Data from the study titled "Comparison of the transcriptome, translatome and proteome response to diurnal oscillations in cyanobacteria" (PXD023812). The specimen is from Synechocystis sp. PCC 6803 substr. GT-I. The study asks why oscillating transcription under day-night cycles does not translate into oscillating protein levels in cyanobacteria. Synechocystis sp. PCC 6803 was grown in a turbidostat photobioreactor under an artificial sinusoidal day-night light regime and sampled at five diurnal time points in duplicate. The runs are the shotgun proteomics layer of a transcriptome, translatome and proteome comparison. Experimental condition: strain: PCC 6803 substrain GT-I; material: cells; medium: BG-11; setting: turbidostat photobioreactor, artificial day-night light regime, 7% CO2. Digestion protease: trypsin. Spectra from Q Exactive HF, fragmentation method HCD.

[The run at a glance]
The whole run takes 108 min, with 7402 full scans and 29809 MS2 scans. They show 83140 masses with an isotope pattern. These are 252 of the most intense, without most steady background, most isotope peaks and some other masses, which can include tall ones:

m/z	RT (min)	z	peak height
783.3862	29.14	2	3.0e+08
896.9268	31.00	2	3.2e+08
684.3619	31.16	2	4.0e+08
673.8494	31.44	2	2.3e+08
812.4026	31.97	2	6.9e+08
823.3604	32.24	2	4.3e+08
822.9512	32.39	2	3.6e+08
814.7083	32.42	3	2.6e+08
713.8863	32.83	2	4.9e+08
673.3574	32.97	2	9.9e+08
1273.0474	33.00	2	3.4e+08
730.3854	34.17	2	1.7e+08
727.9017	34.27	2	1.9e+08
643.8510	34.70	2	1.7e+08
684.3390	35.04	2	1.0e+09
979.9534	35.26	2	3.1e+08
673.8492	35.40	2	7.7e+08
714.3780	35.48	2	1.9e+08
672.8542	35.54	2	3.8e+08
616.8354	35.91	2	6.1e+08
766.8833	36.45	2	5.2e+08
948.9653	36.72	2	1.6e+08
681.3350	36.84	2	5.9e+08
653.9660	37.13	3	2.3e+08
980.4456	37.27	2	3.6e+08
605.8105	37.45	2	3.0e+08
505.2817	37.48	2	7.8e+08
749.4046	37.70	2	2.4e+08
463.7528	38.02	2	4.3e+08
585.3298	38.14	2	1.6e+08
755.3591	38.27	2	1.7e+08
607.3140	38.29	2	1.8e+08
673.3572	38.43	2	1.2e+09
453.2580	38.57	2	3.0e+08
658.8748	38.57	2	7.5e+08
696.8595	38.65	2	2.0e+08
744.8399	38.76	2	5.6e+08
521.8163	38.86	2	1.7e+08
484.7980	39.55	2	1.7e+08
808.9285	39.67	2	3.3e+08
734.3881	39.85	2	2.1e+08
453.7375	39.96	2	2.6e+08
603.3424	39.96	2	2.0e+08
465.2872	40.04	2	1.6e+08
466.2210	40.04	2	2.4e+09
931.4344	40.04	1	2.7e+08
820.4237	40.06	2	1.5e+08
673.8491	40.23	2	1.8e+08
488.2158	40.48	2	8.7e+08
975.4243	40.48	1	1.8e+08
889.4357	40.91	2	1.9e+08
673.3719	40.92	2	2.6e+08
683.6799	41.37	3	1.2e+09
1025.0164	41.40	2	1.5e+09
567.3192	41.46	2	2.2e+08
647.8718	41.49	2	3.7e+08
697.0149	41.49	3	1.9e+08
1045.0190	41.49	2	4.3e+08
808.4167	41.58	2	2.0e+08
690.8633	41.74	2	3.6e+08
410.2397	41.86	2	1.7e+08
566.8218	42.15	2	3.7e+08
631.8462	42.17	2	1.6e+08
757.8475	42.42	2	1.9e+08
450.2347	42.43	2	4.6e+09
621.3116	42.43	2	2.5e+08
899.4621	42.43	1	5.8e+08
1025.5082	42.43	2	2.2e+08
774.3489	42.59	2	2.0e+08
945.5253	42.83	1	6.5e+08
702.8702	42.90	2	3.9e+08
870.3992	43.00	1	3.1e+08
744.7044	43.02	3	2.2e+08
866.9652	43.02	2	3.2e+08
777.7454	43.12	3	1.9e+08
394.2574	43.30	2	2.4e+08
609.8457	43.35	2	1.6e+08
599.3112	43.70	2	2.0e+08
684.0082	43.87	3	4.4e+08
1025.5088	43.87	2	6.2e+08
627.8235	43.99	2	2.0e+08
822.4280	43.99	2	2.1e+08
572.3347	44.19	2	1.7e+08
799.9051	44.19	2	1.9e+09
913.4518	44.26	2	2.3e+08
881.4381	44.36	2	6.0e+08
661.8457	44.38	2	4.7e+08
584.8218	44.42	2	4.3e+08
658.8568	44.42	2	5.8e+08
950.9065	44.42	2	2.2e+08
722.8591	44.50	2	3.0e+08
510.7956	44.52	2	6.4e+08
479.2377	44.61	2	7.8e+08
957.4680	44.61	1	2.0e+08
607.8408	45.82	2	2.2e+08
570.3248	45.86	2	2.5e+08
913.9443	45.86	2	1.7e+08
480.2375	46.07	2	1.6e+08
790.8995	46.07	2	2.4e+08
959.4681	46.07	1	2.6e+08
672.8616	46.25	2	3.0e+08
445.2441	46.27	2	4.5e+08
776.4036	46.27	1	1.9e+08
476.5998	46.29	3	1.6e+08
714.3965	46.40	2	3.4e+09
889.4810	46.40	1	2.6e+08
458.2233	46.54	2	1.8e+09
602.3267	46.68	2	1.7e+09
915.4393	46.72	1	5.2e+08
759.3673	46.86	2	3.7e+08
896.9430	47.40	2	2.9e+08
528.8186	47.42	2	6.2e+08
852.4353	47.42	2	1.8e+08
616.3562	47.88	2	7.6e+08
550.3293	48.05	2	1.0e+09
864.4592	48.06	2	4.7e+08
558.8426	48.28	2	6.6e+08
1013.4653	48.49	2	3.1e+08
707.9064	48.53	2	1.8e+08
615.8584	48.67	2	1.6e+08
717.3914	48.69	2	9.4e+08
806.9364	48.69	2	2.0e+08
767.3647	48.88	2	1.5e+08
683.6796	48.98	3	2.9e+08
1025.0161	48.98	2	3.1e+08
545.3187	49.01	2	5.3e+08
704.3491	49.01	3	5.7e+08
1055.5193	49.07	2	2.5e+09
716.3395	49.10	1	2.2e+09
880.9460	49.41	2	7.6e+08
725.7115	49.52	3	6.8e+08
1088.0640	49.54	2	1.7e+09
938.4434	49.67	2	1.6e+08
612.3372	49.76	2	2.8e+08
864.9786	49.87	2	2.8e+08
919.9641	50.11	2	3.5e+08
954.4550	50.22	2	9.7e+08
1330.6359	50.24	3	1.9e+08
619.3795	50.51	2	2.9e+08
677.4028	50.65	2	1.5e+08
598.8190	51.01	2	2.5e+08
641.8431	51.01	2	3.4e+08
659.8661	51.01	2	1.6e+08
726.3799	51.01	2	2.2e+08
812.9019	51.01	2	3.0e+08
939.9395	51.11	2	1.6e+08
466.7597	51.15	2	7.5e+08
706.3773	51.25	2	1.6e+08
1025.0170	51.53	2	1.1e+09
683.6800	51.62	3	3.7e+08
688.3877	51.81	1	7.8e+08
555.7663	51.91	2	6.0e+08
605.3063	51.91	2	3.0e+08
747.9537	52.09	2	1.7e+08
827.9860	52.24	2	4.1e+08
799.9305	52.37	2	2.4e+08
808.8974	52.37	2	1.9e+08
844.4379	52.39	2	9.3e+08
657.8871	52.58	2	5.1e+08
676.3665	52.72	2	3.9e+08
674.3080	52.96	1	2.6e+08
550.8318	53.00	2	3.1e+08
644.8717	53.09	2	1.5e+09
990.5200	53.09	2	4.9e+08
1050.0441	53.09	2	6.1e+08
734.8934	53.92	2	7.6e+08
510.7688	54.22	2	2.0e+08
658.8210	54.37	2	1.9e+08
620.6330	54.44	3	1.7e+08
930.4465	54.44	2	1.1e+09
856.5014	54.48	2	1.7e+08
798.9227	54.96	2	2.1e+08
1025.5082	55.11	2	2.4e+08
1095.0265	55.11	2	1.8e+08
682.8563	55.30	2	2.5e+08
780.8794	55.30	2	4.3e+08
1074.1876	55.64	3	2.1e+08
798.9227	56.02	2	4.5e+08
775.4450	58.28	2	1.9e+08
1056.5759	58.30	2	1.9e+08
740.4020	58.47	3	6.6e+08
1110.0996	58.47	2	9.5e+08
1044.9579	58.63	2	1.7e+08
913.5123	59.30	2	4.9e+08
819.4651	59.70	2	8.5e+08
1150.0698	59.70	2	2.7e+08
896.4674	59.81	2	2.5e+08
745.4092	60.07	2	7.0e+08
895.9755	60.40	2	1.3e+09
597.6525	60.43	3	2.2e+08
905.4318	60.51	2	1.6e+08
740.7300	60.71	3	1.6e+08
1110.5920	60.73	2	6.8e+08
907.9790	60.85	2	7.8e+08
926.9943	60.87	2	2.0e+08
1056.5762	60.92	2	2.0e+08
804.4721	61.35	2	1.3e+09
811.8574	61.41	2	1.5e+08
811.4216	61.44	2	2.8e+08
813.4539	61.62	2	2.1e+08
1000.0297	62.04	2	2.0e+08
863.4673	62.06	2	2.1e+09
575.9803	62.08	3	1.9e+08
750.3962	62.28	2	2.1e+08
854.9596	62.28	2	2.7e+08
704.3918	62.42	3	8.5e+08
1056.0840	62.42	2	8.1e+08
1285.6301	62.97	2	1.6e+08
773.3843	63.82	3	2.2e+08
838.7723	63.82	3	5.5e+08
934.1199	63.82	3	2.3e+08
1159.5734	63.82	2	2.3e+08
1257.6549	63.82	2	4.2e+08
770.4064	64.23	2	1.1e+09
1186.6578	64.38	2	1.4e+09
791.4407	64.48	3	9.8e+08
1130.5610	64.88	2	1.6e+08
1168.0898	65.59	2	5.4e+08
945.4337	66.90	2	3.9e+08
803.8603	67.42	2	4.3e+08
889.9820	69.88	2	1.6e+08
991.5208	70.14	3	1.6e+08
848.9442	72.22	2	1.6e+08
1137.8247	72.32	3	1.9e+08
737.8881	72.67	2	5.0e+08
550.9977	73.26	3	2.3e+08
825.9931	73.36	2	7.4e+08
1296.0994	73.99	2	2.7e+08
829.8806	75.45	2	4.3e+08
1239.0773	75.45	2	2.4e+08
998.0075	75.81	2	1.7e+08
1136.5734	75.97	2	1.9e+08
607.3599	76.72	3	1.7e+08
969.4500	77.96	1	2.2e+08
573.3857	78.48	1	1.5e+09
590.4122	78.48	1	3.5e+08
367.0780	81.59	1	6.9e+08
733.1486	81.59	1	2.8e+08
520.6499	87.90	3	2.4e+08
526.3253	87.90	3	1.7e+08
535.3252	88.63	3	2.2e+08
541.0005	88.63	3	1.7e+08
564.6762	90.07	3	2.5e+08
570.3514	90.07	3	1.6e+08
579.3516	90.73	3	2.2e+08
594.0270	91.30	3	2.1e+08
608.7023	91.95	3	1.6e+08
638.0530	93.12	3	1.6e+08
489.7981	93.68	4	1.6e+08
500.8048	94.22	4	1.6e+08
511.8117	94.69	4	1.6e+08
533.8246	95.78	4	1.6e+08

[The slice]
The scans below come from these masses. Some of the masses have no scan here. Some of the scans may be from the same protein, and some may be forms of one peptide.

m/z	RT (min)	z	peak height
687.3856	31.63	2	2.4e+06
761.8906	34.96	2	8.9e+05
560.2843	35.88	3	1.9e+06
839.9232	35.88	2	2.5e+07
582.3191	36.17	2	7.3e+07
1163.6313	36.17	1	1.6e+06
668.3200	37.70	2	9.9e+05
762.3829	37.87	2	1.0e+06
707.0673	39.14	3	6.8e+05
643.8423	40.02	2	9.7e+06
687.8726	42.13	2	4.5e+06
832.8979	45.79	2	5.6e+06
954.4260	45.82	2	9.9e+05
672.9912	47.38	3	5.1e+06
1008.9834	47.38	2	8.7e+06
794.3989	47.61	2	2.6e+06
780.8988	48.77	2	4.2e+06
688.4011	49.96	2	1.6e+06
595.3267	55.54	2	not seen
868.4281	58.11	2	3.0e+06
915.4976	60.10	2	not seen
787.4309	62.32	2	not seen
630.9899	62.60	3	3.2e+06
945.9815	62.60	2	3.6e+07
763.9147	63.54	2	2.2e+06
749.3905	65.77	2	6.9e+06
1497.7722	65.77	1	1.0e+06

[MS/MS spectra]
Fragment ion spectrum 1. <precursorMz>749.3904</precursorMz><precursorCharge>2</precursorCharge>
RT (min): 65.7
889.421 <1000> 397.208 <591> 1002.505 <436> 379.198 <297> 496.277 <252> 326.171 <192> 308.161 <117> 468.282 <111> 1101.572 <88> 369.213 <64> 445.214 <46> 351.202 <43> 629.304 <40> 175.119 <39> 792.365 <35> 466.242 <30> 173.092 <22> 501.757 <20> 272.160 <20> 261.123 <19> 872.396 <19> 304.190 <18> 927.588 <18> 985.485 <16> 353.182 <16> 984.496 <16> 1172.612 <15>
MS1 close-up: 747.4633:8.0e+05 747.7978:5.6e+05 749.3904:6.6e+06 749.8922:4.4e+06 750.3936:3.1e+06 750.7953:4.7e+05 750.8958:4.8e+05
What it could be:
#1 [Gln->pyro-Glu]-QITAVLPYYGYAR - 99%
From: Ribose-phosphate pyrophosphokinase (prs, Q55848)
Marked peaks: 889.421: y7; 397.208: b4; 1002.505: y8; 379.198: b4-H2O; 496.277: b5; 326.171: b3; 308.161: b3-H2O; 468.282: a5; 1101.572: y9; 369.213: a4; 445.214: y7++; 629.304: y5; 175.119: y1; 792.365: y6; 466.242: y4; 173.092: int. TA; 501.757: y8++; 272.160: int. TAV; 261.123: int. PY; 872.396: y7-NH3; 985.485: y8-NH3; 1172.612: y10

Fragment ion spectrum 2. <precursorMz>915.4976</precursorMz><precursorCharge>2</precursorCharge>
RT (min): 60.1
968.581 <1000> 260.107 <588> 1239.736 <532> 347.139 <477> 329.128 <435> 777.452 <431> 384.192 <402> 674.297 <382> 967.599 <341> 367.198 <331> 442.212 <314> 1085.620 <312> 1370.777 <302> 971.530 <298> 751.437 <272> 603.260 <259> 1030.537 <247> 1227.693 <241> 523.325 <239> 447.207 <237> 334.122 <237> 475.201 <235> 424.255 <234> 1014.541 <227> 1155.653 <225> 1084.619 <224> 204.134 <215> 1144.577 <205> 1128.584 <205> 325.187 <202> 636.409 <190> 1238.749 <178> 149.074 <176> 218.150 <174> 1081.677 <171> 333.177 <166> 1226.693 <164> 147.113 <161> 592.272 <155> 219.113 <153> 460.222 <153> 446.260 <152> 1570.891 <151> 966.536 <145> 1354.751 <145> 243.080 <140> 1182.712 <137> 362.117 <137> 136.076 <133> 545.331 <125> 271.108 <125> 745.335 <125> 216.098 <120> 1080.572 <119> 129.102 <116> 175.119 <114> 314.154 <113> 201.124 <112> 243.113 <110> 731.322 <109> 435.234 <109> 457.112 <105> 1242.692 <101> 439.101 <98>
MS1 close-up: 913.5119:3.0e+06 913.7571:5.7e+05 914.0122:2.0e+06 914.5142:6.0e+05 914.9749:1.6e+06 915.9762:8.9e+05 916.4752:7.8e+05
What it could be:
#1 MQSLMGTIPVQVVLN[Deamidated]AK - 99%
From: Glucokinase (glk, Q55855)
Marked peaks: 968.581: y9; 260.107: b2; 1239.736: y12; 347.139: b3; 329.128: b3-H2O; 442.212: b4-H2O; 1370.777: y13; 523.325: int. PVQVV; 424.255: int. PVQV; 325.187: int. PVQ; 636.409: int. PVQVVL; 218.150: y2; 1081.677: y10; 333.177: y3; 147.113: y1; 460.222: b4; 446.260: y4; 1570.891: y15; 243.080: b2-NH3; 1182.712: y11; 545.331: y5; 129.102: y1-H2O; 201.124: y2-NH3; 731.322: b7-H2O

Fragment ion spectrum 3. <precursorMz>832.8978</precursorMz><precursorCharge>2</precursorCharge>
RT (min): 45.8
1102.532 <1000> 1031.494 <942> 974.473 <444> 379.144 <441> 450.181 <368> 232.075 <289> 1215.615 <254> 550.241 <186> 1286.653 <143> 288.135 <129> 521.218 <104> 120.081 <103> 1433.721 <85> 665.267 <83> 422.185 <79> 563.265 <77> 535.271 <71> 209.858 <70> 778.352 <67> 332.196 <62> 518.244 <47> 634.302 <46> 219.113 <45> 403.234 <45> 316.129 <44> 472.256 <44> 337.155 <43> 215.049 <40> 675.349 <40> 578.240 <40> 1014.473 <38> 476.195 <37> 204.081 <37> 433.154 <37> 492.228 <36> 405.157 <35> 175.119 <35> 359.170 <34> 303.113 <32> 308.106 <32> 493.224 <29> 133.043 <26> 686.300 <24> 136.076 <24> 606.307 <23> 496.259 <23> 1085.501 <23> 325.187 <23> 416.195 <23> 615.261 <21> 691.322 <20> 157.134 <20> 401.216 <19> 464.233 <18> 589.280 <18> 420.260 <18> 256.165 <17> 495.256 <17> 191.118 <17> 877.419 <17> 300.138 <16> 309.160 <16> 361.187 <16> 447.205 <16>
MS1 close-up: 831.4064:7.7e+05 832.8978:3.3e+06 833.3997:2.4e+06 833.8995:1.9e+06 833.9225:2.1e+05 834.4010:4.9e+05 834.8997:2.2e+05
What it could be:
#1 AC[Carbamidomethyl]FAIAGPVIDNTC[Carbamidomethyl]R - 99%
From: Glucokinase (glk, Q55855)
Marked peaks: 1102.532: y10; 1031.494: y9; 974.473: y8; 379.144: b3; 450.181: b4; 232.075: b2; 1215.615: y11; 550.241: y4; 1286.653: y12; 120.081: Imm-F; 1433.721: y13; 665.267: y5; 422.185: a4; 563.265: b5; 535.271: a5; 778.352: y6; 332.196: int. FAI; 634.302: b6; 219.113: int. FA; 403.234: int. FAIA; 1014.473: y9-NH3; 204.081: a2; 492.228: int. C[Carbamidomethyl]FAI; 175.119: y1; 308.106: int. C[Carbamidomethyl]F; 133.043: Imm-C(cam); 606.307: a6; 1085.501: y10-NH3; 325.187: int. AGPV; 691.322: b7; 256.165: int. AIA; 191.118: int. FA-CO; 877.419: y7

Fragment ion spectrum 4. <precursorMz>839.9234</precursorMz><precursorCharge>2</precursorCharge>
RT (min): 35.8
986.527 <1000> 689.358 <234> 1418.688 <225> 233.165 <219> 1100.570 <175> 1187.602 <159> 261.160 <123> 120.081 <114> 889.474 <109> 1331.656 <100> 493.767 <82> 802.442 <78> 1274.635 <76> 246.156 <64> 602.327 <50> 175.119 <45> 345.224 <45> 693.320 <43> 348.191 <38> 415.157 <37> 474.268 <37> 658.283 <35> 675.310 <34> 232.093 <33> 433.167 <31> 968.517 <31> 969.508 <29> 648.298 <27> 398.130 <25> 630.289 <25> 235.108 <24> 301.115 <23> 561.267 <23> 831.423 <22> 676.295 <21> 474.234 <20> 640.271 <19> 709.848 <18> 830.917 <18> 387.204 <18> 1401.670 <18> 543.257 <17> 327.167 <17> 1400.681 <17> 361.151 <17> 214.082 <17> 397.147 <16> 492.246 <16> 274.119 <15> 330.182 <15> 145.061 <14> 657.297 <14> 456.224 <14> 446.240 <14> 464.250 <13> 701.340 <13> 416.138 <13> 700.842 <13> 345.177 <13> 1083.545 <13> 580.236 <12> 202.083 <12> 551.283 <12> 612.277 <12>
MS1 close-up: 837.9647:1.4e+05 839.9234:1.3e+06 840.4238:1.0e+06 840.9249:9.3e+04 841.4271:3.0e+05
What it could be:
#1 LFSGSSNPSLSQEVAR - 99%
From: Ribose-phosphate pyrophosphokinase (prs, Q55848)
Marked peaks: 986.527: y9; 689.358: y6; 1418.688: y14; 233.165: a2; 1100.570: y10; 1187.602: y11; 261.160: b2; 120.081: Imm-F; 889.474: y8; 1331.656: y13; 493.767: y9++; 802.442: y7; 1274.635: y12; 246.156: y2; 602.327: y5; 175.119: y1; 345.224: y3; 693.320: b7; 348.191: b3; 474.268: y4; 675.310: b7-H2O; 232.093: int. SGS; 968.517: y9-H2O; 969.508: y9-NH3; 235.108: int. FS; 561.267: b6-H2O; 831.423: parent-H2O++ M+1; 676.295: b7-NH3; 474.234: b5-H2O; 709.848: y14++; 830.917: parent-H2O++; 387.204: b4-H2O; 1401.670: y14-NH3; 1400.681: y14-H2O; 214.082: int. SGS-H2O; 492.246: b5; 330.182: b3-H2O; 145.061: int. SG; 464.250: a5; 701.340: y14-NH3++; 700.842: y14-H2O++; 1083.545: y10-NH3; 202.083: int. SN

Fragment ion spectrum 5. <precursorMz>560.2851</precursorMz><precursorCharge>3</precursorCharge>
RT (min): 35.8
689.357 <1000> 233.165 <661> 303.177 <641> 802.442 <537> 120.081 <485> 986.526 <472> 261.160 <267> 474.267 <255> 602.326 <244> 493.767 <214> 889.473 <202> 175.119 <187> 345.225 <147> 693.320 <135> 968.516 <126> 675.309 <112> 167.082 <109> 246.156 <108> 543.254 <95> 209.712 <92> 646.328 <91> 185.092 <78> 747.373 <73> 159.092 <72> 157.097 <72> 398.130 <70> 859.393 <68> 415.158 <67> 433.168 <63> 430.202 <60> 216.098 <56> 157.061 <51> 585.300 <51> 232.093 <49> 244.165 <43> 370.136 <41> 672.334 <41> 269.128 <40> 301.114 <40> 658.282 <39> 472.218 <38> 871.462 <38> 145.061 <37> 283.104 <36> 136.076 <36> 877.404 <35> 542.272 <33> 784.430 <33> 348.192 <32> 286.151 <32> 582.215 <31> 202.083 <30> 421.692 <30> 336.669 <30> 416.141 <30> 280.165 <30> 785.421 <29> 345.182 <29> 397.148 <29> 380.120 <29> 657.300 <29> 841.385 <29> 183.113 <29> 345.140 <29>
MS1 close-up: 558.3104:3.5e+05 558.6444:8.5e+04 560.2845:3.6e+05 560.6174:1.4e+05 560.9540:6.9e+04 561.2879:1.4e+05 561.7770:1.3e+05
The same neutral mass as scan 4, at another charge and at about the same time. The peaks in common include scan 4's y3, y4, y5, y6, y7, y8, y9 and y9++.
What it could be:
#1 LFSGSSNPSLSQEVAR - 99%
From: Ribose-phosphate pyrophosphokinase (prs, Q55848)
Marked peaks: 689.357: y6; 233.165: a2; 802.442: y7; 120.081: Imm-F; 986.526: y9; 261.160: b2; 474.267: y4; 602.326: y5; 493.767: y9++; 889.473: y8; 175.119: y1; 345.225: y3; 693.320: b7; 968.516: y9-H2O; 675.309: b7-H2O; 167.082: int. PS-H2O; 246.156: y2; 185.092: int. PS; 157.097: int. PS-CO; 859.393: b9-H2O; 216.098: int. SQ; 585.300: y5-NH3; 232.093: int. SGS; 672.334: y6-NH3; 871.462: y8-H2O; 145.061: int. SG; 877.404: b9; 542.272: y10-NH3++; 784.430: y7-H2O; 348.192: b3; 202.083: int. SN; 336.669: y6-NH3++; 785.421: y7-NH3; 345.182: y6++; 345.140: int. SQE

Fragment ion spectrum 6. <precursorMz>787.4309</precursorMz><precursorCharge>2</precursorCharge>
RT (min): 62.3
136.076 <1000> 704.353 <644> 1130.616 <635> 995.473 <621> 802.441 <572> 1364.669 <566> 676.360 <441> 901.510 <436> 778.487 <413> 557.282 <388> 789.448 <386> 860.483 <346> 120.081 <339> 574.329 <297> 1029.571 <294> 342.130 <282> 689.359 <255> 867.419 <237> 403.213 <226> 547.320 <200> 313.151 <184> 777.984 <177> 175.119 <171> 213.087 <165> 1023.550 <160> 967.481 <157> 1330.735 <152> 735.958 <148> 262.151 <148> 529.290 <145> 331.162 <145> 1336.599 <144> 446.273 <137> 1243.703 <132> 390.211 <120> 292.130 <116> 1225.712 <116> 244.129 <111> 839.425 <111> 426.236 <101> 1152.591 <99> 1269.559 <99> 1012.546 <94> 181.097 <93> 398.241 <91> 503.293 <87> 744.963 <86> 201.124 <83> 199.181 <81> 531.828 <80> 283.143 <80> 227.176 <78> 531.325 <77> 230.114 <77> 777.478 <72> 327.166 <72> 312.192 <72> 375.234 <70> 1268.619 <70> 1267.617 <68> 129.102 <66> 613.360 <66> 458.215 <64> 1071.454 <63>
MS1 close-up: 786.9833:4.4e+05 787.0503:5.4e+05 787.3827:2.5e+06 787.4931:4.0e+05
What it could be:
#1 SGVSLTQVLDALQSR - 99%
From: Cation or drug efflux system protein (sll0142, P74461)
Marked peaks: 1130.616: y10; 802.441: y7; 901.510: y8; 574.329: y5; 1029.571: y9; 689.359: y6; 313.151: b4-H2O; 175.119: y1; 1330.735: y12; 262.151: y2; 331.162: b4; 1243.703: y11; 390.211: y3; 244.129: b3; 426.236: b5-H2O; 1012.546: y9-NH3; 503.293: y4

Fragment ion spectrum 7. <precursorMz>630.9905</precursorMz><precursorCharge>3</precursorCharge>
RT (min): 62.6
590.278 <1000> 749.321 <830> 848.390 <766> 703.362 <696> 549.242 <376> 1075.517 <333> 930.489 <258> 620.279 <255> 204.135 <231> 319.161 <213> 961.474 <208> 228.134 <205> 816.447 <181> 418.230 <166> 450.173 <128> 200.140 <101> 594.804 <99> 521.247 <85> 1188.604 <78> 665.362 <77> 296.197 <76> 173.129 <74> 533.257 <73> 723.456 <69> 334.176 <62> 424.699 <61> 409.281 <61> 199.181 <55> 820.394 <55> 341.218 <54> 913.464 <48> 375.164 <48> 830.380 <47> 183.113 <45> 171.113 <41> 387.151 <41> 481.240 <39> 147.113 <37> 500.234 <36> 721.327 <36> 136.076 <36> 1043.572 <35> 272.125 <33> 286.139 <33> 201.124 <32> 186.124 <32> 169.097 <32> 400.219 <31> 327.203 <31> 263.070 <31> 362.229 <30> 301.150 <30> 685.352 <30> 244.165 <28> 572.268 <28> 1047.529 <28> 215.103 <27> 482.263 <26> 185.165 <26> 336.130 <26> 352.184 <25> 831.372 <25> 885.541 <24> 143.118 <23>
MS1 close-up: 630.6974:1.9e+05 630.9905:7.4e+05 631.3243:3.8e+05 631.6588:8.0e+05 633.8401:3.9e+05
What it could be:
#1 [Gln->pyro-Glu]-QSHNVAEVLNLIGDVDGK - 99%
From: Ribose-phosphate pyrophosphokinase (prs, Q55848)
Marked peaks: 590.278: y6; 749.321: b7; 848.390: b8; 703.362: y7; 549.242: b5; 1075.517: b10; 930.489: y9; 620.279: b6; 204.135: y2; 319.161: y3; 961.474: b9; 228.134: int. LN; 816.447: y8; 418.230: y4; 450.173: b4; 200.140: int. LN-CO; 594.804: b11++; 521.247: a5; 1188.604: b11; 533.257: y5; 424.699: b8++; 820.394: a8; 341.218: int. LNL; 913.464: y9-NH3; 375.164: b7++; 830.380: b8-H2O; 171.113: int. VA; 387.151: int. GDVD; 481.240: b9++; 147.113: y1; 721.327: a7; 1043.572: y10; 272.125: int. GDV; 286.139: int. IGD; 186.124: y2-H2O; 400.219: y4-H2O; 327.203: int. VLN; 301.150: y3-H2O; 685.352: y7-H2O; 572.268: y6-H2O; 1047.529: a10; 215.103: int. DV; 336.130: b3; 352.184: y7++; 143.118: int. VA-CO

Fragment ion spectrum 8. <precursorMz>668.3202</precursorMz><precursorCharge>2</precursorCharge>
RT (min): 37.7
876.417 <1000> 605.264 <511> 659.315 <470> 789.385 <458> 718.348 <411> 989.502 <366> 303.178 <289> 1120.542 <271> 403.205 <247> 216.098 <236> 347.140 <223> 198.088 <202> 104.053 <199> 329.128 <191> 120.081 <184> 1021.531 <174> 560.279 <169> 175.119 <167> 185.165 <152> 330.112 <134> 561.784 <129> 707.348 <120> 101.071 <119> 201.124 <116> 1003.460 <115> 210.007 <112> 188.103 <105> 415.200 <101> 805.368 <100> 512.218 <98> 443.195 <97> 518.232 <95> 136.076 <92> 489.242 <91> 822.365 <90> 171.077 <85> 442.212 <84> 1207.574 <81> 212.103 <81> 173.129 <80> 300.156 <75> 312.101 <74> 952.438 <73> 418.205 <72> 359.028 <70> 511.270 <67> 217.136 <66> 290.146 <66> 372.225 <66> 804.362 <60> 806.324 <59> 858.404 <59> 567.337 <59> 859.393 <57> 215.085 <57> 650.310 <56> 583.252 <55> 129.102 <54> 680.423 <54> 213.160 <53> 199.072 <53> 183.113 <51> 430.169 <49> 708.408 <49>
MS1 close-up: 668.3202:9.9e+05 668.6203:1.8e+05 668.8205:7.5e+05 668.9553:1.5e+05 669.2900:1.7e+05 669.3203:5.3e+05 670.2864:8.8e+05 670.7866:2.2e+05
What it could be:
#1 QSMLSALSDNNR - 99%
From: Ribose-phosphate pyrophosphokinase (prs, Q55848)
Marked peaks: 876.417: y8; 605.264: y5; 659.315: parent-H2O++; 789.385: y7; 718.348: y6; 989.502: y9; 1120.542: y10; 403.205: y3; 216.098: b2; 347.140: b3; 198.088: b2-H2O; 104.053: Imm-M; 329.128: b3-H2O; 175.119: y1; 330.112: b3-NH3; 101.071: a1; 201.124: int. LS; 188.103: a2; 443.195: b4-NH3; 518.232: y4; 442.212: b4-H2O; 1207.574: y11; 173.129: int. LS-CO; 858.404: y8-H2O; 859.393: y8-NH3; 199.072: b2-NH3; 183.113: int. LS-H2O

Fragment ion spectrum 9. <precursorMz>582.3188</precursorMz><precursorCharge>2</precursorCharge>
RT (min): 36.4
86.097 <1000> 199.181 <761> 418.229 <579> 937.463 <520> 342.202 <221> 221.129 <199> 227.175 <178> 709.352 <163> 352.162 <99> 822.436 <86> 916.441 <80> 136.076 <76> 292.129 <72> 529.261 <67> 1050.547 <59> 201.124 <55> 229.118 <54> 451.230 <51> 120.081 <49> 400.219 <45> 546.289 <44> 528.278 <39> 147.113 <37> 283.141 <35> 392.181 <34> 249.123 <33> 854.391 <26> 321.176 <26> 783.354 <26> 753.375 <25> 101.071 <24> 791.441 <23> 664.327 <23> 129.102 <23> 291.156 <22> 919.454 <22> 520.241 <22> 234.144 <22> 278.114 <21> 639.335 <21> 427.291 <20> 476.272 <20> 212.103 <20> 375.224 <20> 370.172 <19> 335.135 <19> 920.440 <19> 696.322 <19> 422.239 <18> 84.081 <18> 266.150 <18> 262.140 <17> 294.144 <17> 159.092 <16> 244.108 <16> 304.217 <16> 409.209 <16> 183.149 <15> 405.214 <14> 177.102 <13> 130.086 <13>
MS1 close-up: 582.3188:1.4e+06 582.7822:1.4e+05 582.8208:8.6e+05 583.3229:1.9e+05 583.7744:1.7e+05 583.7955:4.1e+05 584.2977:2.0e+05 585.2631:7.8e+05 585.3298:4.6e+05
What it could be:
#1 IIDIYQPSSK - 99%
From: Small ribosomal subunit protein uS10 (rpsJ, P74226)
Marked peaks: 86.097: Imm-L/I; 199.181: a2; 418.229: y4; 937.463: y8; 342.202: b3; 227.175: b2; 709.352: y6; 822.436: y7; 136.076: Imm-Y; 292.129: int. YQ; 529.261: y5-NH3; 1050.547: y9; 201.124: int. ID-CO; 229.118: int. ID; 400.219: y4-H2O; 546.289: y5; 528.278: y5-H2O; 147.113: y1; 392.181: int. DIY; 321.176: y3; 101.071: Imm-Q; 129.102: y1-H2O; 919.454: y8-H2O; 520.241: int. DIYQ; 234.144: y2; 920.440: y8-NH3; 84.081: Imm-K-NH3; 405.214: int. IYQ; 130.086: y1-NH3

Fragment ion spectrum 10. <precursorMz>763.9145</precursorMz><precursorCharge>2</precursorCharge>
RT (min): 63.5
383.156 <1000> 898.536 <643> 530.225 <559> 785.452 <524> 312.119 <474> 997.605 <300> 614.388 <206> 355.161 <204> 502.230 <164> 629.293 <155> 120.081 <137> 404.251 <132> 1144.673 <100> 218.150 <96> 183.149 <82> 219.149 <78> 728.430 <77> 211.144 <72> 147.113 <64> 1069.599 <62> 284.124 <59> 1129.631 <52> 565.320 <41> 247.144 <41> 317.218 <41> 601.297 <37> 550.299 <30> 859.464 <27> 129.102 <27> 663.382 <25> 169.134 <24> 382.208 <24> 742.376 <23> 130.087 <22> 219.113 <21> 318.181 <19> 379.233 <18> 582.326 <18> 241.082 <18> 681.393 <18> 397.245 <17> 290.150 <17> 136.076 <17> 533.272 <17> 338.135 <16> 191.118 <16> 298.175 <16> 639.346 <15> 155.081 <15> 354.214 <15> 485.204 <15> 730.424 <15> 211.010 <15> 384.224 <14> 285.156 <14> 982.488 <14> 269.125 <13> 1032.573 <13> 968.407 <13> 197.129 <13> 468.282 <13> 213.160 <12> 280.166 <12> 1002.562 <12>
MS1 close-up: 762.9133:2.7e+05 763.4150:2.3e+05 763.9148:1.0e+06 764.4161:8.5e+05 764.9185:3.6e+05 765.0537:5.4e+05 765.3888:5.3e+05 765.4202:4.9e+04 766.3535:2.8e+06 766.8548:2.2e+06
What it could be:
#1 [Gln->pyro-Glu]-QEAAFVLGNPISVAK - 99%
From: Glucokinase (glk, Q55855)
Marked peaks: 383.156: b4; 898.536: y9; 530.225: b5; 785.452: y8; 312.119: b3; 997.605: y10; 614.388: y6; 355.161: a4; 502.230: a5; 629.293: b6; 120.081: Imm-F; 404.251: y4; 1144.673: y11; 218.150: y2; 183.149: int. PI-CO; 219.149: int. FV-CO; 728.430: y7; 211.144: int. PI; 147.113: y1; 284.124: a3; 247.144: int. FV; 317.218: y3; 601.297: a6; 129.102: y1-H2O; 382.208: int. LGNP; 742.376: b7; 130.087: y1-NH3; 219.113: int. AF; 318.181: int. AFV; 241.082: b2; 397.245: int. PISV; 290.150: int. AAF; 191.118: int. AF-CO; 298.175: int. PIS; 384.224: y8-H2O++; 285.156: int. LGN; 269.125: int. GNP; 468.282: int. PISVA; 213.160: int. VL; 280.166: int. PIS-H2O

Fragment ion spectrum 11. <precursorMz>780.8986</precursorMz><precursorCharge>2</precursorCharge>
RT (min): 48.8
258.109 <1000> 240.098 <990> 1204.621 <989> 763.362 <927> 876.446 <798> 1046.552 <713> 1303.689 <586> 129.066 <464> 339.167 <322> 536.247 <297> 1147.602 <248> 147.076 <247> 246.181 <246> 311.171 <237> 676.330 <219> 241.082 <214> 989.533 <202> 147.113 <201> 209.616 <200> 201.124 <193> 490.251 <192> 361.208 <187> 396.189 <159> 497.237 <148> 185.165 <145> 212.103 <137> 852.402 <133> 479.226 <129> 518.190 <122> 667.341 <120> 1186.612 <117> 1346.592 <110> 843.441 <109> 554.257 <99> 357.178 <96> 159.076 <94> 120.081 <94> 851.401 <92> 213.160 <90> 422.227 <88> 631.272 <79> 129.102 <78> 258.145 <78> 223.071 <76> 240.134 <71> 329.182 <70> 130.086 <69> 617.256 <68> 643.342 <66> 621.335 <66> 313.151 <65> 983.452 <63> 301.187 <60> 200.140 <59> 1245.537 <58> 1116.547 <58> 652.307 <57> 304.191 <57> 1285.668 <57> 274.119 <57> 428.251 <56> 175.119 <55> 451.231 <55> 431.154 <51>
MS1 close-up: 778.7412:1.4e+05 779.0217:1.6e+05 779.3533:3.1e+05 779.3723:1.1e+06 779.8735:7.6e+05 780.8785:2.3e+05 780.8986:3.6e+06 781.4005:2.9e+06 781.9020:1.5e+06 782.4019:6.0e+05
What it could be:
#1 EQVGTGIISWEDVK - 99%
From: Slr2004 protein (slr2004, P73837)
Marked peaks: 258.109: b2; 240.098: b2-H2O; 1204.621: y11; 763.362: y6; 876.446: y7; 1046.552: y9; 1303.689: y12; 339.167: b3-H2O; 1147.602: y10; 246.181: y2; 676.330: y5; 241.082: b2-NH3; 989.533: y8; 147.113: y1; 201.124: int. IS; 490.251: y4; 361.208: y3; 396.189: b4-H2O; 497.237: b5-H2O; 518.190: int. SWED; 667.341: b7-H2O; 1186.612: y11-H2O; 554.257: b6-H2O; 357.178: b3; 159.076: int. GT; 129.102: y1-H2O; 258.145: int. VGT; 240.134: int. VGT-H2O; 329.182: a3; 130.086: y1-NH3; 643.342: y12-H2O++; 1285.668: y12-H2O; 274.119: int. SW; 431.154: int. WED

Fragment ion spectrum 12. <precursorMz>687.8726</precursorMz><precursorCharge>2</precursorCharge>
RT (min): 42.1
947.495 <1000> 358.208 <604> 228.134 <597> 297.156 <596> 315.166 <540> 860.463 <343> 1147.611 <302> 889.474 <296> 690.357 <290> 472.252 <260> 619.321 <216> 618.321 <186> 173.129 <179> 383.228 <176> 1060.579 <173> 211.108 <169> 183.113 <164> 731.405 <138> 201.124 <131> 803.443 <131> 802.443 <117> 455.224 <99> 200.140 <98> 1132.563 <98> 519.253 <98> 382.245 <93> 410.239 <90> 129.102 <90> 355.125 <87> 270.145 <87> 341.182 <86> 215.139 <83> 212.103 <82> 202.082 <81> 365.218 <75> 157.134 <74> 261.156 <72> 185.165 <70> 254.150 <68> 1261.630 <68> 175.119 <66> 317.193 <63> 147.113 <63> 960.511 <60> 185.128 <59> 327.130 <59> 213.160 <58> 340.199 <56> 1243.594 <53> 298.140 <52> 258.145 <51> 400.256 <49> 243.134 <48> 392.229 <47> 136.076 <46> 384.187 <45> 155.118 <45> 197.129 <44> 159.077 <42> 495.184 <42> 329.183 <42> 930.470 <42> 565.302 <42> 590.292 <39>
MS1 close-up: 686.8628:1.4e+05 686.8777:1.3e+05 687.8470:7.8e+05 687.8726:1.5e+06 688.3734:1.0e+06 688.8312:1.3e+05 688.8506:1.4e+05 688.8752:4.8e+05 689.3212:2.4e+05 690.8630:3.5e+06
What it could be:
#1 LNSISGLAFNPNK - 99%
From: Slr2004 protein (slr2004, P73837)
Marked peaks: 947.495: y9; 358.208: y3; 228.134: b2; 297.156: b3-H2O; 315.166: b3; 860.463: y8; 1147.611: y11; 690.357: y6; 472.252: y4; 619.321: y5; 173.129: int. SI-CO; 1060.579: y10; 211.108: b2-NH3; 183.113: int. SI-H2O; 201.124: int. SI; 803.443: y7; 455.224: y4-NH3; 200.140: a2; 410.239: b4-H2O; 129.102: y1-H2O; 341.182: y3-NH3; 212.103: int. NP; 202.082: int. NS; 157.134: int. LA-CO; 261.156: y2; 147.113: y1; 185.128: int. LA; 340.199: y3-H2O; 298.140: b3-NH3; 258.145: int. ISG; 329.183: int. SGLA; 930.470: y9-NH3; 565.302: y11-H2O++

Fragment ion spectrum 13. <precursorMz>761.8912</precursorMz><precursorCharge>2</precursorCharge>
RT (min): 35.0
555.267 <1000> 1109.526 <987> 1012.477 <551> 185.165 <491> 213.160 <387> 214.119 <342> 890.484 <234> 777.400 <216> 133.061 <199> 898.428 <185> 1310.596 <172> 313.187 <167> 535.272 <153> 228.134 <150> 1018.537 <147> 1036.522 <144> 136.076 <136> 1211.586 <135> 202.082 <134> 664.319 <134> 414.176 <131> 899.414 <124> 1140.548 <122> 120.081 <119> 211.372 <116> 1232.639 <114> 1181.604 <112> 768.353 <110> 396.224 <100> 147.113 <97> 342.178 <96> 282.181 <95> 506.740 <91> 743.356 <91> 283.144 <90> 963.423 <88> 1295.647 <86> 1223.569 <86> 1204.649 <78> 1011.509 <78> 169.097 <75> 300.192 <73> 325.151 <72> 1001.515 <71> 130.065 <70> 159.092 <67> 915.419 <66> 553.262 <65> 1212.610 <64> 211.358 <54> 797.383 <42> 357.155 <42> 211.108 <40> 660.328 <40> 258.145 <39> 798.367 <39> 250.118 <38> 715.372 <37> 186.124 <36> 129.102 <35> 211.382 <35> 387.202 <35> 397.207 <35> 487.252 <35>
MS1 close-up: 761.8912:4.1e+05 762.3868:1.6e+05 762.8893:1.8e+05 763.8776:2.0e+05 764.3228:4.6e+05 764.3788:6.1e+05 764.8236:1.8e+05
What it could be:
#1 LNNYQIIEGETTK - 99%
From: Regulatory components of sensory transduction system (sll1624, P73724)
Marked peaks: 890.484: y8; 777.400: y7; 535.272: y5; 228.134: b2; 1018.537: y9; 136.076: Imm-Y; 664.319: y6; 1181.604: y10; 147.113: y1; 342.178: b3; 1295.647: y11; 325.151: b3-NH3; 1001.515: y9-NH3; 211.108: b2-NH3; 129.102: y1-H2O

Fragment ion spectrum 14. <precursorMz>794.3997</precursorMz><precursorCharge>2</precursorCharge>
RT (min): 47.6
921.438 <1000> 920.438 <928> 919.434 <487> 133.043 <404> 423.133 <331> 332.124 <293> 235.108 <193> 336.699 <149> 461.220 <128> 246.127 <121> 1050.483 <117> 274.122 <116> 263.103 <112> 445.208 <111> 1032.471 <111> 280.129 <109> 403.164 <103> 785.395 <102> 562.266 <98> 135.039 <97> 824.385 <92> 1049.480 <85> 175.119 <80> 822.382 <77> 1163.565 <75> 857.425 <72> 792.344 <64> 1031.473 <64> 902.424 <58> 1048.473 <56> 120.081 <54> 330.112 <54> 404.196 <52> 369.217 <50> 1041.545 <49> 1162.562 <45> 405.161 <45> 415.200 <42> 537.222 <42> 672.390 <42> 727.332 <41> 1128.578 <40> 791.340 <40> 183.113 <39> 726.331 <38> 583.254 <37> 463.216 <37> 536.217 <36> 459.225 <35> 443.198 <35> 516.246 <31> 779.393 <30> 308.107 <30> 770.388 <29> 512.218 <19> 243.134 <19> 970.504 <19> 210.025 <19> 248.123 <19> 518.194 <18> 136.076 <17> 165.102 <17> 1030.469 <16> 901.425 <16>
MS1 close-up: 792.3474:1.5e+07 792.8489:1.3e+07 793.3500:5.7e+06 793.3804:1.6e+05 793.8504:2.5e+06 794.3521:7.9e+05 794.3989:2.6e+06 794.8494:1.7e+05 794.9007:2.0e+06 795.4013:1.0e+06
What it could be:
#1 [Gln->pyro-Glu]-QSMLSALSDNNRLR - 90%
From: Ribose-phosphate pyrophosphokinase (prs, Q55848)
Marked peaks: 785.395: parent-H2O++; 175.119: y1; 857.425: y7-NH3; 330.112: b3; 1041.545: y9-NH3; 415.200: a4; 672.390: y5; 1128.578: y10-NH3; 583.254: b6-H2O; 443.198: b4; 770.388: y6-NH3; 512.218: b5-H2O; 970.504: y8-NH3

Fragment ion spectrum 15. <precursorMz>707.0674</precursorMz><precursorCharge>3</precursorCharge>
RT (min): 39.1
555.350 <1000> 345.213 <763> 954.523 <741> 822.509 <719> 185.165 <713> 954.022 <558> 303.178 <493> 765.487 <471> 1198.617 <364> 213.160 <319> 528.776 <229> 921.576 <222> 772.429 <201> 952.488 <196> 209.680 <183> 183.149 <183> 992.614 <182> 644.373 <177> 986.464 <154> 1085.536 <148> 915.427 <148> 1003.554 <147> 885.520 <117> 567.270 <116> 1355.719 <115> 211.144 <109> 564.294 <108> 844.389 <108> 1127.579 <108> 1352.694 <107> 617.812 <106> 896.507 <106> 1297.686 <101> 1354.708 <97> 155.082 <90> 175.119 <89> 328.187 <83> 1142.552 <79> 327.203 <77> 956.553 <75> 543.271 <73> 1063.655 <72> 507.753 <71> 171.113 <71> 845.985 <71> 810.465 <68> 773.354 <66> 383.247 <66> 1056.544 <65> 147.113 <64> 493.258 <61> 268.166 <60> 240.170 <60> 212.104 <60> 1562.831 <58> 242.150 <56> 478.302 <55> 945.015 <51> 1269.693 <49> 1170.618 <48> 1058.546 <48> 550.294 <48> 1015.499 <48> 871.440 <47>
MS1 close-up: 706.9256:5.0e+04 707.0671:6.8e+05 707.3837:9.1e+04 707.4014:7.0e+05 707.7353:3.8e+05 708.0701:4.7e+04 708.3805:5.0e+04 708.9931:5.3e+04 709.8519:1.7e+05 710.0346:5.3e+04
What it could be:
#1 IVDTANRTNAAAVGPIPLPTK - 99%
From: Small ribosomal subunit protein uS10 (rpsJ, P74226)
Marked peaks: 555.350: y5; 345.213: y3; 954.523: y19++ M+1; 822.509: y8; 185.165: a2; 954.022: y19++; 765.487: y7; 1198.617: b12; 213.160: b2; 528.776: b10++; 921.576: y9; 183.149: int. PI-CO; 992.614: y10; 1003.554: y20++; 1355.719: b14 M+1; 211.144: int. PI; 564.294: b11++; 1127.579: b11; 896.507: y18++; 1297.686: b13; 1354.708: b14; 155.082: int. GP; 328.187: b3; 327.203: y3-H2O; 1063.655: y11; 171.113: int. AV; 845.985: y17++; 810.465: y16++; 383.247: y7++; 1056.544: b10; 147.113: y1; 493.258: b9++; 268.166: int. GPI; 242.150: int. AAV; 945.015: y19-H2O++; 1269.693: a13; 1170.618: a12

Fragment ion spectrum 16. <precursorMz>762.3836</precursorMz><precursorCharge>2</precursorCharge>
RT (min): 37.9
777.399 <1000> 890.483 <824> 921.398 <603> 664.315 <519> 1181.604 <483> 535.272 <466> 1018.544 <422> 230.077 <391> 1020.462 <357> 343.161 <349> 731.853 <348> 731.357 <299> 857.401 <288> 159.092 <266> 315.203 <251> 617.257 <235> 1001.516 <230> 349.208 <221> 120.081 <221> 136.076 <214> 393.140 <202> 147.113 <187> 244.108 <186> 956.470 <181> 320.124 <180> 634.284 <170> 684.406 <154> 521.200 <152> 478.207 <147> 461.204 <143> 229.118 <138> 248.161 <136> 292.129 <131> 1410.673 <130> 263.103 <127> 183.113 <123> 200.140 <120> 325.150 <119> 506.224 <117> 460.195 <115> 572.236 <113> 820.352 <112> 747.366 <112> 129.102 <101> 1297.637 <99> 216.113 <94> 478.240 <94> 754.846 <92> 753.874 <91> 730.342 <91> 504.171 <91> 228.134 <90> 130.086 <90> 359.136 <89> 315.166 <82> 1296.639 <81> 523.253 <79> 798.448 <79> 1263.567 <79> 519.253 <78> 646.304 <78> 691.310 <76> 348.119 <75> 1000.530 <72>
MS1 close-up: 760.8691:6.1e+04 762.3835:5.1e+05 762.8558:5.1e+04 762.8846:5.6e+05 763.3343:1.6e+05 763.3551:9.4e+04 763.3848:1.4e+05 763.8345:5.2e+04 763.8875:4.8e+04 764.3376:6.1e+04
Relative to scan 13, the neutral mass is about 0.98 Da heavier. Recurring here: scan 13's y1, y5, y6, y7, y8, y9 and y10. Moved by the same mass: that scan's b2 to 229.118, b3 to 343.161.
What it could be:
#1 LN[Deamidated]NYQIIEGETTK - 65%
#2 LNN[Deamidated]YQIIEGETTK - 35%
The peaks do not settle the modification site.
From: Regulatory components of sensory transduction system (sll1624, P73724)
Marked peaks (best match): 777.399: y7; 890.483: y8; 664.315: y6; 1181.604: y10; 535.272: y5; 1018.544: y9; 230.077: int. N[Deamidated]N; 343.161: b3; 617.257: b5-NH3; 1001.516: y9-NH3; 349.208: y3; 136.076: Imm-Y; 393.140: int. N[Deamidated]NY; 147.113: y1; 634.284: b5; 521.200: int. N[Deamidated]NYQ; 229.118: b2; 248.161: y2; 292.129: int. YQ; 1410.673: y12; 325.150: b3-H2O; 506.224: b4; 747.366: b6; 129.102: y1-H2O; 753.874: parent-NH3++; 730.342: b6-NH3; 130.086: y1-NH3; 315.166: a3; 519.253: int. NYQI; 646.304: y6-H2O; 1000.530: y9-H2O

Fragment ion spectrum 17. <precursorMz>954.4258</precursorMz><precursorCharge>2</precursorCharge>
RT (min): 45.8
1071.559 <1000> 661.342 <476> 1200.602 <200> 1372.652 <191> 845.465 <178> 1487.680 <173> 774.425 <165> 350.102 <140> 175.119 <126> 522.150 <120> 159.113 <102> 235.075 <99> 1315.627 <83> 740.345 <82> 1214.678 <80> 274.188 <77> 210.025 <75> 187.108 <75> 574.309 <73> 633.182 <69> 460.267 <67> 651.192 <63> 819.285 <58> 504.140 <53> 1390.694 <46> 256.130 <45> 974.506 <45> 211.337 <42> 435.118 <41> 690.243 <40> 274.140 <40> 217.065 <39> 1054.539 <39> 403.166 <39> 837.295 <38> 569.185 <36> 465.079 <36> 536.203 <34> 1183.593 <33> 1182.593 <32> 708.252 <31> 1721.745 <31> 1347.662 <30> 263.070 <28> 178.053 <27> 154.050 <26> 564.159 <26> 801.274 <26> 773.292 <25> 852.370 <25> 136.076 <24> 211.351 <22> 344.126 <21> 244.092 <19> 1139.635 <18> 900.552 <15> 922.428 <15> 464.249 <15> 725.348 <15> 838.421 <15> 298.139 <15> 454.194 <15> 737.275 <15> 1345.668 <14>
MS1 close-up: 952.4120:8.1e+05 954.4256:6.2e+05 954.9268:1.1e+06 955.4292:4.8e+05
What it could be:
#1 SVSM[Oxidation]DGDEPEAISNWVR - 99%
From: Slr2004 protein (slr2004, P73837)
Marked peaks: 1071.559: y9; 661.342: y5; 1200.602: y10; 1372.652: y12; 845.465: y7; 1487.680: y13; 774.425: y6; 350.102: int. SM[Oxidation]D; 175.119: y1; 159.113: a2; 235.075: int. SM[Oxidation]; 1315.627: y11; 274.188: y2; 187.108: b2; 574.309: y4; 460.267: y3; 819.285: b8-H2O; 256.130: b3-H2O; 974.506: y8; 435.118: int. M[Oxidation]DGD; 690.243: b7-H2O; 274.140: b3; 217.065: int. SM[Oxidation]-H2O; 1054.539: y9-NH3; 403.166: b4-H2O; 837.295: b8; 536.203: b5; 1183.593: y10-H2O M+1; 1182.593: y10-H2O; 708.252: b7; 1721.745: y15; 263.070: int. M[Oxidation]D; 773.292: b8-CH4SO; 852.370: y15-H2O++; 922.428: parent-CH4SO++; 298.139: int. PEA

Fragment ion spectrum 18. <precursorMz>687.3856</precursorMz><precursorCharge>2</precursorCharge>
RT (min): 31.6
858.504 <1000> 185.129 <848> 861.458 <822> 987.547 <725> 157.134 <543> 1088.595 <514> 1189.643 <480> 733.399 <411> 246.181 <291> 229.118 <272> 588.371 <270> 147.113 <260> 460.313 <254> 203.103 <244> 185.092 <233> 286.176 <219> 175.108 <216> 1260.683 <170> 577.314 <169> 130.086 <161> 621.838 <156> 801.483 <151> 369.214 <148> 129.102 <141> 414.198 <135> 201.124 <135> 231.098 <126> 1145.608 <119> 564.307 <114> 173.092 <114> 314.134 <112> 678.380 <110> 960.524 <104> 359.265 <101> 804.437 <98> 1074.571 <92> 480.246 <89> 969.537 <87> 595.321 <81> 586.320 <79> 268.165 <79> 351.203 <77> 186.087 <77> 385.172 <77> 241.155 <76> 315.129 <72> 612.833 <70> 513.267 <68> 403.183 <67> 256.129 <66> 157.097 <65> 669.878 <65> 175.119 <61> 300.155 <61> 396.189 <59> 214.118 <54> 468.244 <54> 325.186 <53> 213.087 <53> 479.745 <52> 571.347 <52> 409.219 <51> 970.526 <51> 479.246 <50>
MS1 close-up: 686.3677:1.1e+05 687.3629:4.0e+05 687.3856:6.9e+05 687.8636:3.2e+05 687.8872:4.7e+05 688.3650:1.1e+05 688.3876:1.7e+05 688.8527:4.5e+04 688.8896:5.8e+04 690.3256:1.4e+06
What it could be:
#1 IATTEGNVQTIVK - 99%
From: Slr2004 protein (slr2004, P73837)
Marked peaks: 858.504: y8; 185.129: b2; 987.547: y9; 157.134: a2; 1088.595: y10; 1189.643: y11; 246.181: y2; 588.371: y5; 147.113: y1; 460.313: y4; 203.103: int. TT; 185.092: int. TT-H2O; 286.176: b3; 175.108: int. TT-CO; 1260.683: y12; 130.086: y1-NH3; 621.838: y12-H2O++; 801.483: y7; 369.214: b4-H2O; 129.102: y1-H2O; 231.098: int. TE; 173.092: int. AT; 678.380: parent-H2O++; 359.265: y3; 969.537: y9-H2O; 595.321: y11++; 586.320: y11-H2O++; 268.165: b3-H2O; 403.183: int. ATTE; 214.118: int. NV; 213.087: int. TE-H2O; 571.347: y5-NH3; 970.526: y9-NH3

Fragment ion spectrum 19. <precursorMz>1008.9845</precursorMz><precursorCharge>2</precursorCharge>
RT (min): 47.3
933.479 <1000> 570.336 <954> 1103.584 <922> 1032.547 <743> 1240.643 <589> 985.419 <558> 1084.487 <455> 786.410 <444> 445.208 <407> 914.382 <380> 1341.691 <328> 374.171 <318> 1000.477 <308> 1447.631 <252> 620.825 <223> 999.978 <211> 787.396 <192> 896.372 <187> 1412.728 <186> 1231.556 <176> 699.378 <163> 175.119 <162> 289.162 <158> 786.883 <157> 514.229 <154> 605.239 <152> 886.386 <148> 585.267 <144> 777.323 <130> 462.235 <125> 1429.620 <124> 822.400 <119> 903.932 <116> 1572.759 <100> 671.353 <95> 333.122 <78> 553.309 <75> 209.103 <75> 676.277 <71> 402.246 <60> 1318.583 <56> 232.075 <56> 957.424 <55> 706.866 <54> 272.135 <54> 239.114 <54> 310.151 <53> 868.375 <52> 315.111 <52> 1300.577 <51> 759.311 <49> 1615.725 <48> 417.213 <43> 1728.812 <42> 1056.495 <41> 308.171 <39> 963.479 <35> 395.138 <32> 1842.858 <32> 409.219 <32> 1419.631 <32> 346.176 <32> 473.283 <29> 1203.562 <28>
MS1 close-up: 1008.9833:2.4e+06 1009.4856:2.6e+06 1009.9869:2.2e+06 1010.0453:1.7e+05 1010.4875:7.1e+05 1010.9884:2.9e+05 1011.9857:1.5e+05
What it could be:
#1 [Gln->pyro-Glu]-QVYAC[Carbamidomethyl]ATHAVFSEPAINR - 99%
From: Ribose-phosphate pyrophosphokinase (prs, Q55848)
Marked peaks: 933.479: y8; 570.336: y5; 1103.584: y10; 1032.547: y9; 1240.643: y11; 985.419: b9; 1084.487: b10; 786.410: y7; 445.208: b4; 914.382: b8; 1341.691: y12; 374.171: b3; 1000.477: parent-NH3++; 1447.631: b13; 620.825: y11++; 999.978: parent-H2O++; 896.372: b8-H2O; 1412.728: y13; 1231.556: b11; 699.378: y6; 175.119: y1; 289.162: y2; 786.883: y14++; 605.239: b5; 886.386: a8; 777.323: b7; 1429.620: b13-H2O; 822.400: y15++; 903.932: y16++; 1572.759: y14; 671.353: y12++; 333.122: int. C[Carbamidomethyl]AT; 553.309: y5-NH3; 209.103: int. HA; 676.277: b6; 402.246: y3; 1318.583: b12; 232.075: int. AC[Carbamidomethyl]; 957.424: a9; 706.866: y13++; 272.135: y2-NH3; 239.114: int. TH; 310.151: int. ATH; 315.111: int. C[Carbamidomethyl]AT-H2O; 1300.577: b12-H2O; 759.311: b7-H2O; 1615.725: b15; 417.213: a4; 1728.812: b16; 1056.495: a10; 308.171: int. HAV; 395.138: int. YAC[Carbamidomethyl]; 1842.858: b17; 409.219: int. THAV; 1419.631: a13; 346.176: a3; 473.283: y4; 1203.562: a11

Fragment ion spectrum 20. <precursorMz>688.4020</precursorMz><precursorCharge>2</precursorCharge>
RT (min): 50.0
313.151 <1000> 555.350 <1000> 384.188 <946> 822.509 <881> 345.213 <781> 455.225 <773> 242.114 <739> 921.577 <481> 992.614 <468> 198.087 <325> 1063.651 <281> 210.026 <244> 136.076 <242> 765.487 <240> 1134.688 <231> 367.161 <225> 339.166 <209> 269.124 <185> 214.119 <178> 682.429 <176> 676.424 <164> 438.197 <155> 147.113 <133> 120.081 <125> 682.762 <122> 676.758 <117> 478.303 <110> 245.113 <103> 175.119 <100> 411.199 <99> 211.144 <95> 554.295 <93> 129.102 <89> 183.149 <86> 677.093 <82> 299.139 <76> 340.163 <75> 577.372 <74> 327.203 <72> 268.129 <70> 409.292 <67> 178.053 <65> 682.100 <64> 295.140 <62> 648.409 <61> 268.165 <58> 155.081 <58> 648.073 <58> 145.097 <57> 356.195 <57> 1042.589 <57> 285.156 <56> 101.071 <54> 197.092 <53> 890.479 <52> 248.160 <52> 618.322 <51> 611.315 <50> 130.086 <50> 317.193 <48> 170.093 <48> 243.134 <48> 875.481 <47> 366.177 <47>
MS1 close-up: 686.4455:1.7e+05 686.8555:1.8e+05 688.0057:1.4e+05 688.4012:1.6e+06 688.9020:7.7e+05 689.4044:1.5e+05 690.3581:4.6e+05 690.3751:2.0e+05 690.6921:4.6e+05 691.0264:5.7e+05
Compared with scan 15, this peptide measures about 743.39 Da lighter. The peaks in common include scan 15's y1, y3, y5, y7, y8, y9, y10 and y11. Shifted by that mass: that scan's b10 to 313.151 (b3 here), b11 to 384.188 (b4 here), b12 to 455.225 (b5 here), b13 to 554.295 (b6 here), b14 to 611.315 (b7 here).
What it could be:
#1 [Delta:H(2)C(2)]-TNAAAVGPIPLPTK - 65%
From: Small ribosomal subunit protein uS10 (rpsJ, P74226), if the peptide is right
Marked peaks: 313.151: b3; 555.350: y5; 384.188: b4; 822.509: y8; 345.213: y3; 455.225: b5; 242.114: b2; 921.577: y9; 992.614: y10; 1063.651: y11; 765.487: y7; 1134.688: y12; 367.161: b4-NH3; 214.119: a2; 438.197: b5-NH3; 147.113: y1; 211.144: int. PI; 554.295: b6; 129.102: y1-H2O; 183.149: int. PI-CO; 327.203: y3-H2O; 295.140: b3-H2O; 268.165: int. GPI; 155.081: int. GP; 356.195: a4; 285.156: a3; 248.160: y2; 611.315: b7; 130.086: y1-NH3; 366.177: b4-H2O

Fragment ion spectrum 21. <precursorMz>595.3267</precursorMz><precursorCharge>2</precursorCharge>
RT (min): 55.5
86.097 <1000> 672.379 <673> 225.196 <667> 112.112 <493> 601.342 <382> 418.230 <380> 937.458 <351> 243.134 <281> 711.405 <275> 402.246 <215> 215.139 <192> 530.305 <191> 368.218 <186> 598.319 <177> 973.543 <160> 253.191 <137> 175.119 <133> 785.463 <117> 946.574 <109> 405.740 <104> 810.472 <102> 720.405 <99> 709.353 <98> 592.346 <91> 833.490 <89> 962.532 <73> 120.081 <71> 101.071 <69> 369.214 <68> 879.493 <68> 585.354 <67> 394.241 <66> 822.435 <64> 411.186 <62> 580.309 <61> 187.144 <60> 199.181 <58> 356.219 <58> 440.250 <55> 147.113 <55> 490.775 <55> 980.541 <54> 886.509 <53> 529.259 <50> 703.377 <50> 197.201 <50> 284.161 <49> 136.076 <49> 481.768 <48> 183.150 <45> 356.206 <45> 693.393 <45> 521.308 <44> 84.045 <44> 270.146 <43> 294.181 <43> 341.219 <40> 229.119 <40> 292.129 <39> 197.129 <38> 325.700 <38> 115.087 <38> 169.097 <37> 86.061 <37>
Relative to scan 9, the neutral mass is about 26.02 Da heavier. The peaks in common include that scan's y1, y4, y6, y7 and y8. Moved by the same mass: scan 9's b2 to 253.191, b3 to 368.218.
What it could be:
#1 [Delta:H(2)C(2)]-IIDIYQPSSK - 80%
From: Small ribosomal subunit protein uS10 (rpsJ, P74226), if the peptide is right
Marked peaks: 86.097: Imm-L/I; 225.196: a2; 112.112: a1; 418.230: y4; 937.458: y8; 368.218: b3; 253.191: b2; 709.353: y6; 101.071: Imm-Q; 822.435: y7; 147.113: y1; 529.259: y5-NH3; 136.076: Imm-Y; 84.045: Imm-Q-NH3; 229.119: int. ID; 292.129: int. YQ

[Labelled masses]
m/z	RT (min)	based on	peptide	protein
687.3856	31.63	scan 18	IATTEGNVQTIVK	Slr2004 protein (P73837)
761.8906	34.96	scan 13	LNNYQIIEGETTK	Regulatory components of sensory transduction system (P73724)
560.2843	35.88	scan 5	LFSGSSNPSLSQEVAR	prs
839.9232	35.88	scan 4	LFSGSSNPSLSQEVAR	prs
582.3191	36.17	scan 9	IIDIYQPSSK	rpsJ
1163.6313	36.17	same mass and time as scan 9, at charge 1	IIDIYQPSSK	rpsJ
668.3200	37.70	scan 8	QSMLSALSDNNR	prs
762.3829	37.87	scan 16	LN[Deamidated]NYQIIEGETTK (site uncertain)	Regulatory components of sensory transduction system (P73724)
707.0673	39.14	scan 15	IVDTANRTNAAAVGPIPLPTK	rpsJ
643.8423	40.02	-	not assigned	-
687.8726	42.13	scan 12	LNSISGLAFNPNK	Slr2004 protein (P73837)
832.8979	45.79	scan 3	AC[Carbamidomethyl]FAIAGPVIDNTC[Carbamidomethyl]R	glk
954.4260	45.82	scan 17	SVSM[Oxidation]DGDEPEAISNWVR	Slr2004 protein (P73837)
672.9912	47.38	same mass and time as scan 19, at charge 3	[Gln->pyro-Glu]-QVYAC[Carbamidomethyl]ATHAVFSEPAINR	prs
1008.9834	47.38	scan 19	[Gln->pyro-Glu]-QVYAC[Carbamidomethyl]ATHAVFSEPAINR	prs
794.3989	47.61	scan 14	[Gln->pyro-Glu]-QSMLSALSDNNRLR	prs
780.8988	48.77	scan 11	EQVGTGIISWEDVK	Slr2004 protein (P73837)
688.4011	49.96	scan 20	[Delta:H(2)C(2)]-TNAAAVGPIPLPTK (uncertain)	rpsJ, if the peptide is right
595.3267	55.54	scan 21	[Delta:H(2)C(2)]-IIDIYQPSSK (uncertain)	rpsJ, if the peptide is right
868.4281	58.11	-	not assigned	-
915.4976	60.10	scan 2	MQSLMGTIPVQVVLN[Deamidated]AK	glk
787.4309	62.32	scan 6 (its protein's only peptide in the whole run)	SGVSLTQVLDALQSR	Cation or drug efflux system protein (P74461) (rests on one peptide)
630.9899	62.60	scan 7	[Gln->pyro-Glu]-QSHNVAEVLNLIGDVDGK	prs
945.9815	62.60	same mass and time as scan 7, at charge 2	[Gln->pyro-Glu]-QSHNVAEVLNLIGDVDGK	prs
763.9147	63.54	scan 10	[Gln->pyro-Glu]-QEAAFVLGNPISVAK	glk
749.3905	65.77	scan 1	[Gln->pyro-Glu]-QITAVLPYYGYAR	prs
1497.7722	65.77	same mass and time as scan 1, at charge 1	[Gln->pyro-Glu]-QITAVLPYYGYAR	prs

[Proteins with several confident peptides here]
- Scans 1, 4, 5, 7, 8, 14 and 19: 6 peptides of Ribose-phosphate pyrophosphokinase (prs, Q55848). These scans cover residues 13-42, 105-117, 217-234 and 263-280 of its 333 residues.
- Scans 2, 3 and 10: 3 peptides of Glucokinase (glk, Q55855). These scans cover residues 60-89 and 326-342 of its 355 residues.
- Scans 9 and 15: 2 peptides of Small ribosomal subunit protein uS10 (rpsJ, P74226). These scans cover residues 28-48 and 76-85 of its 105 residues. Scans 20 and 21 may belong here too.
- Scans 11, 12, 17 and 18: 4 peptides of Slr2004 protein (slr2004, P73837). These scans cover residues 308-320, 329-359 and 442-454 of its 474 residues.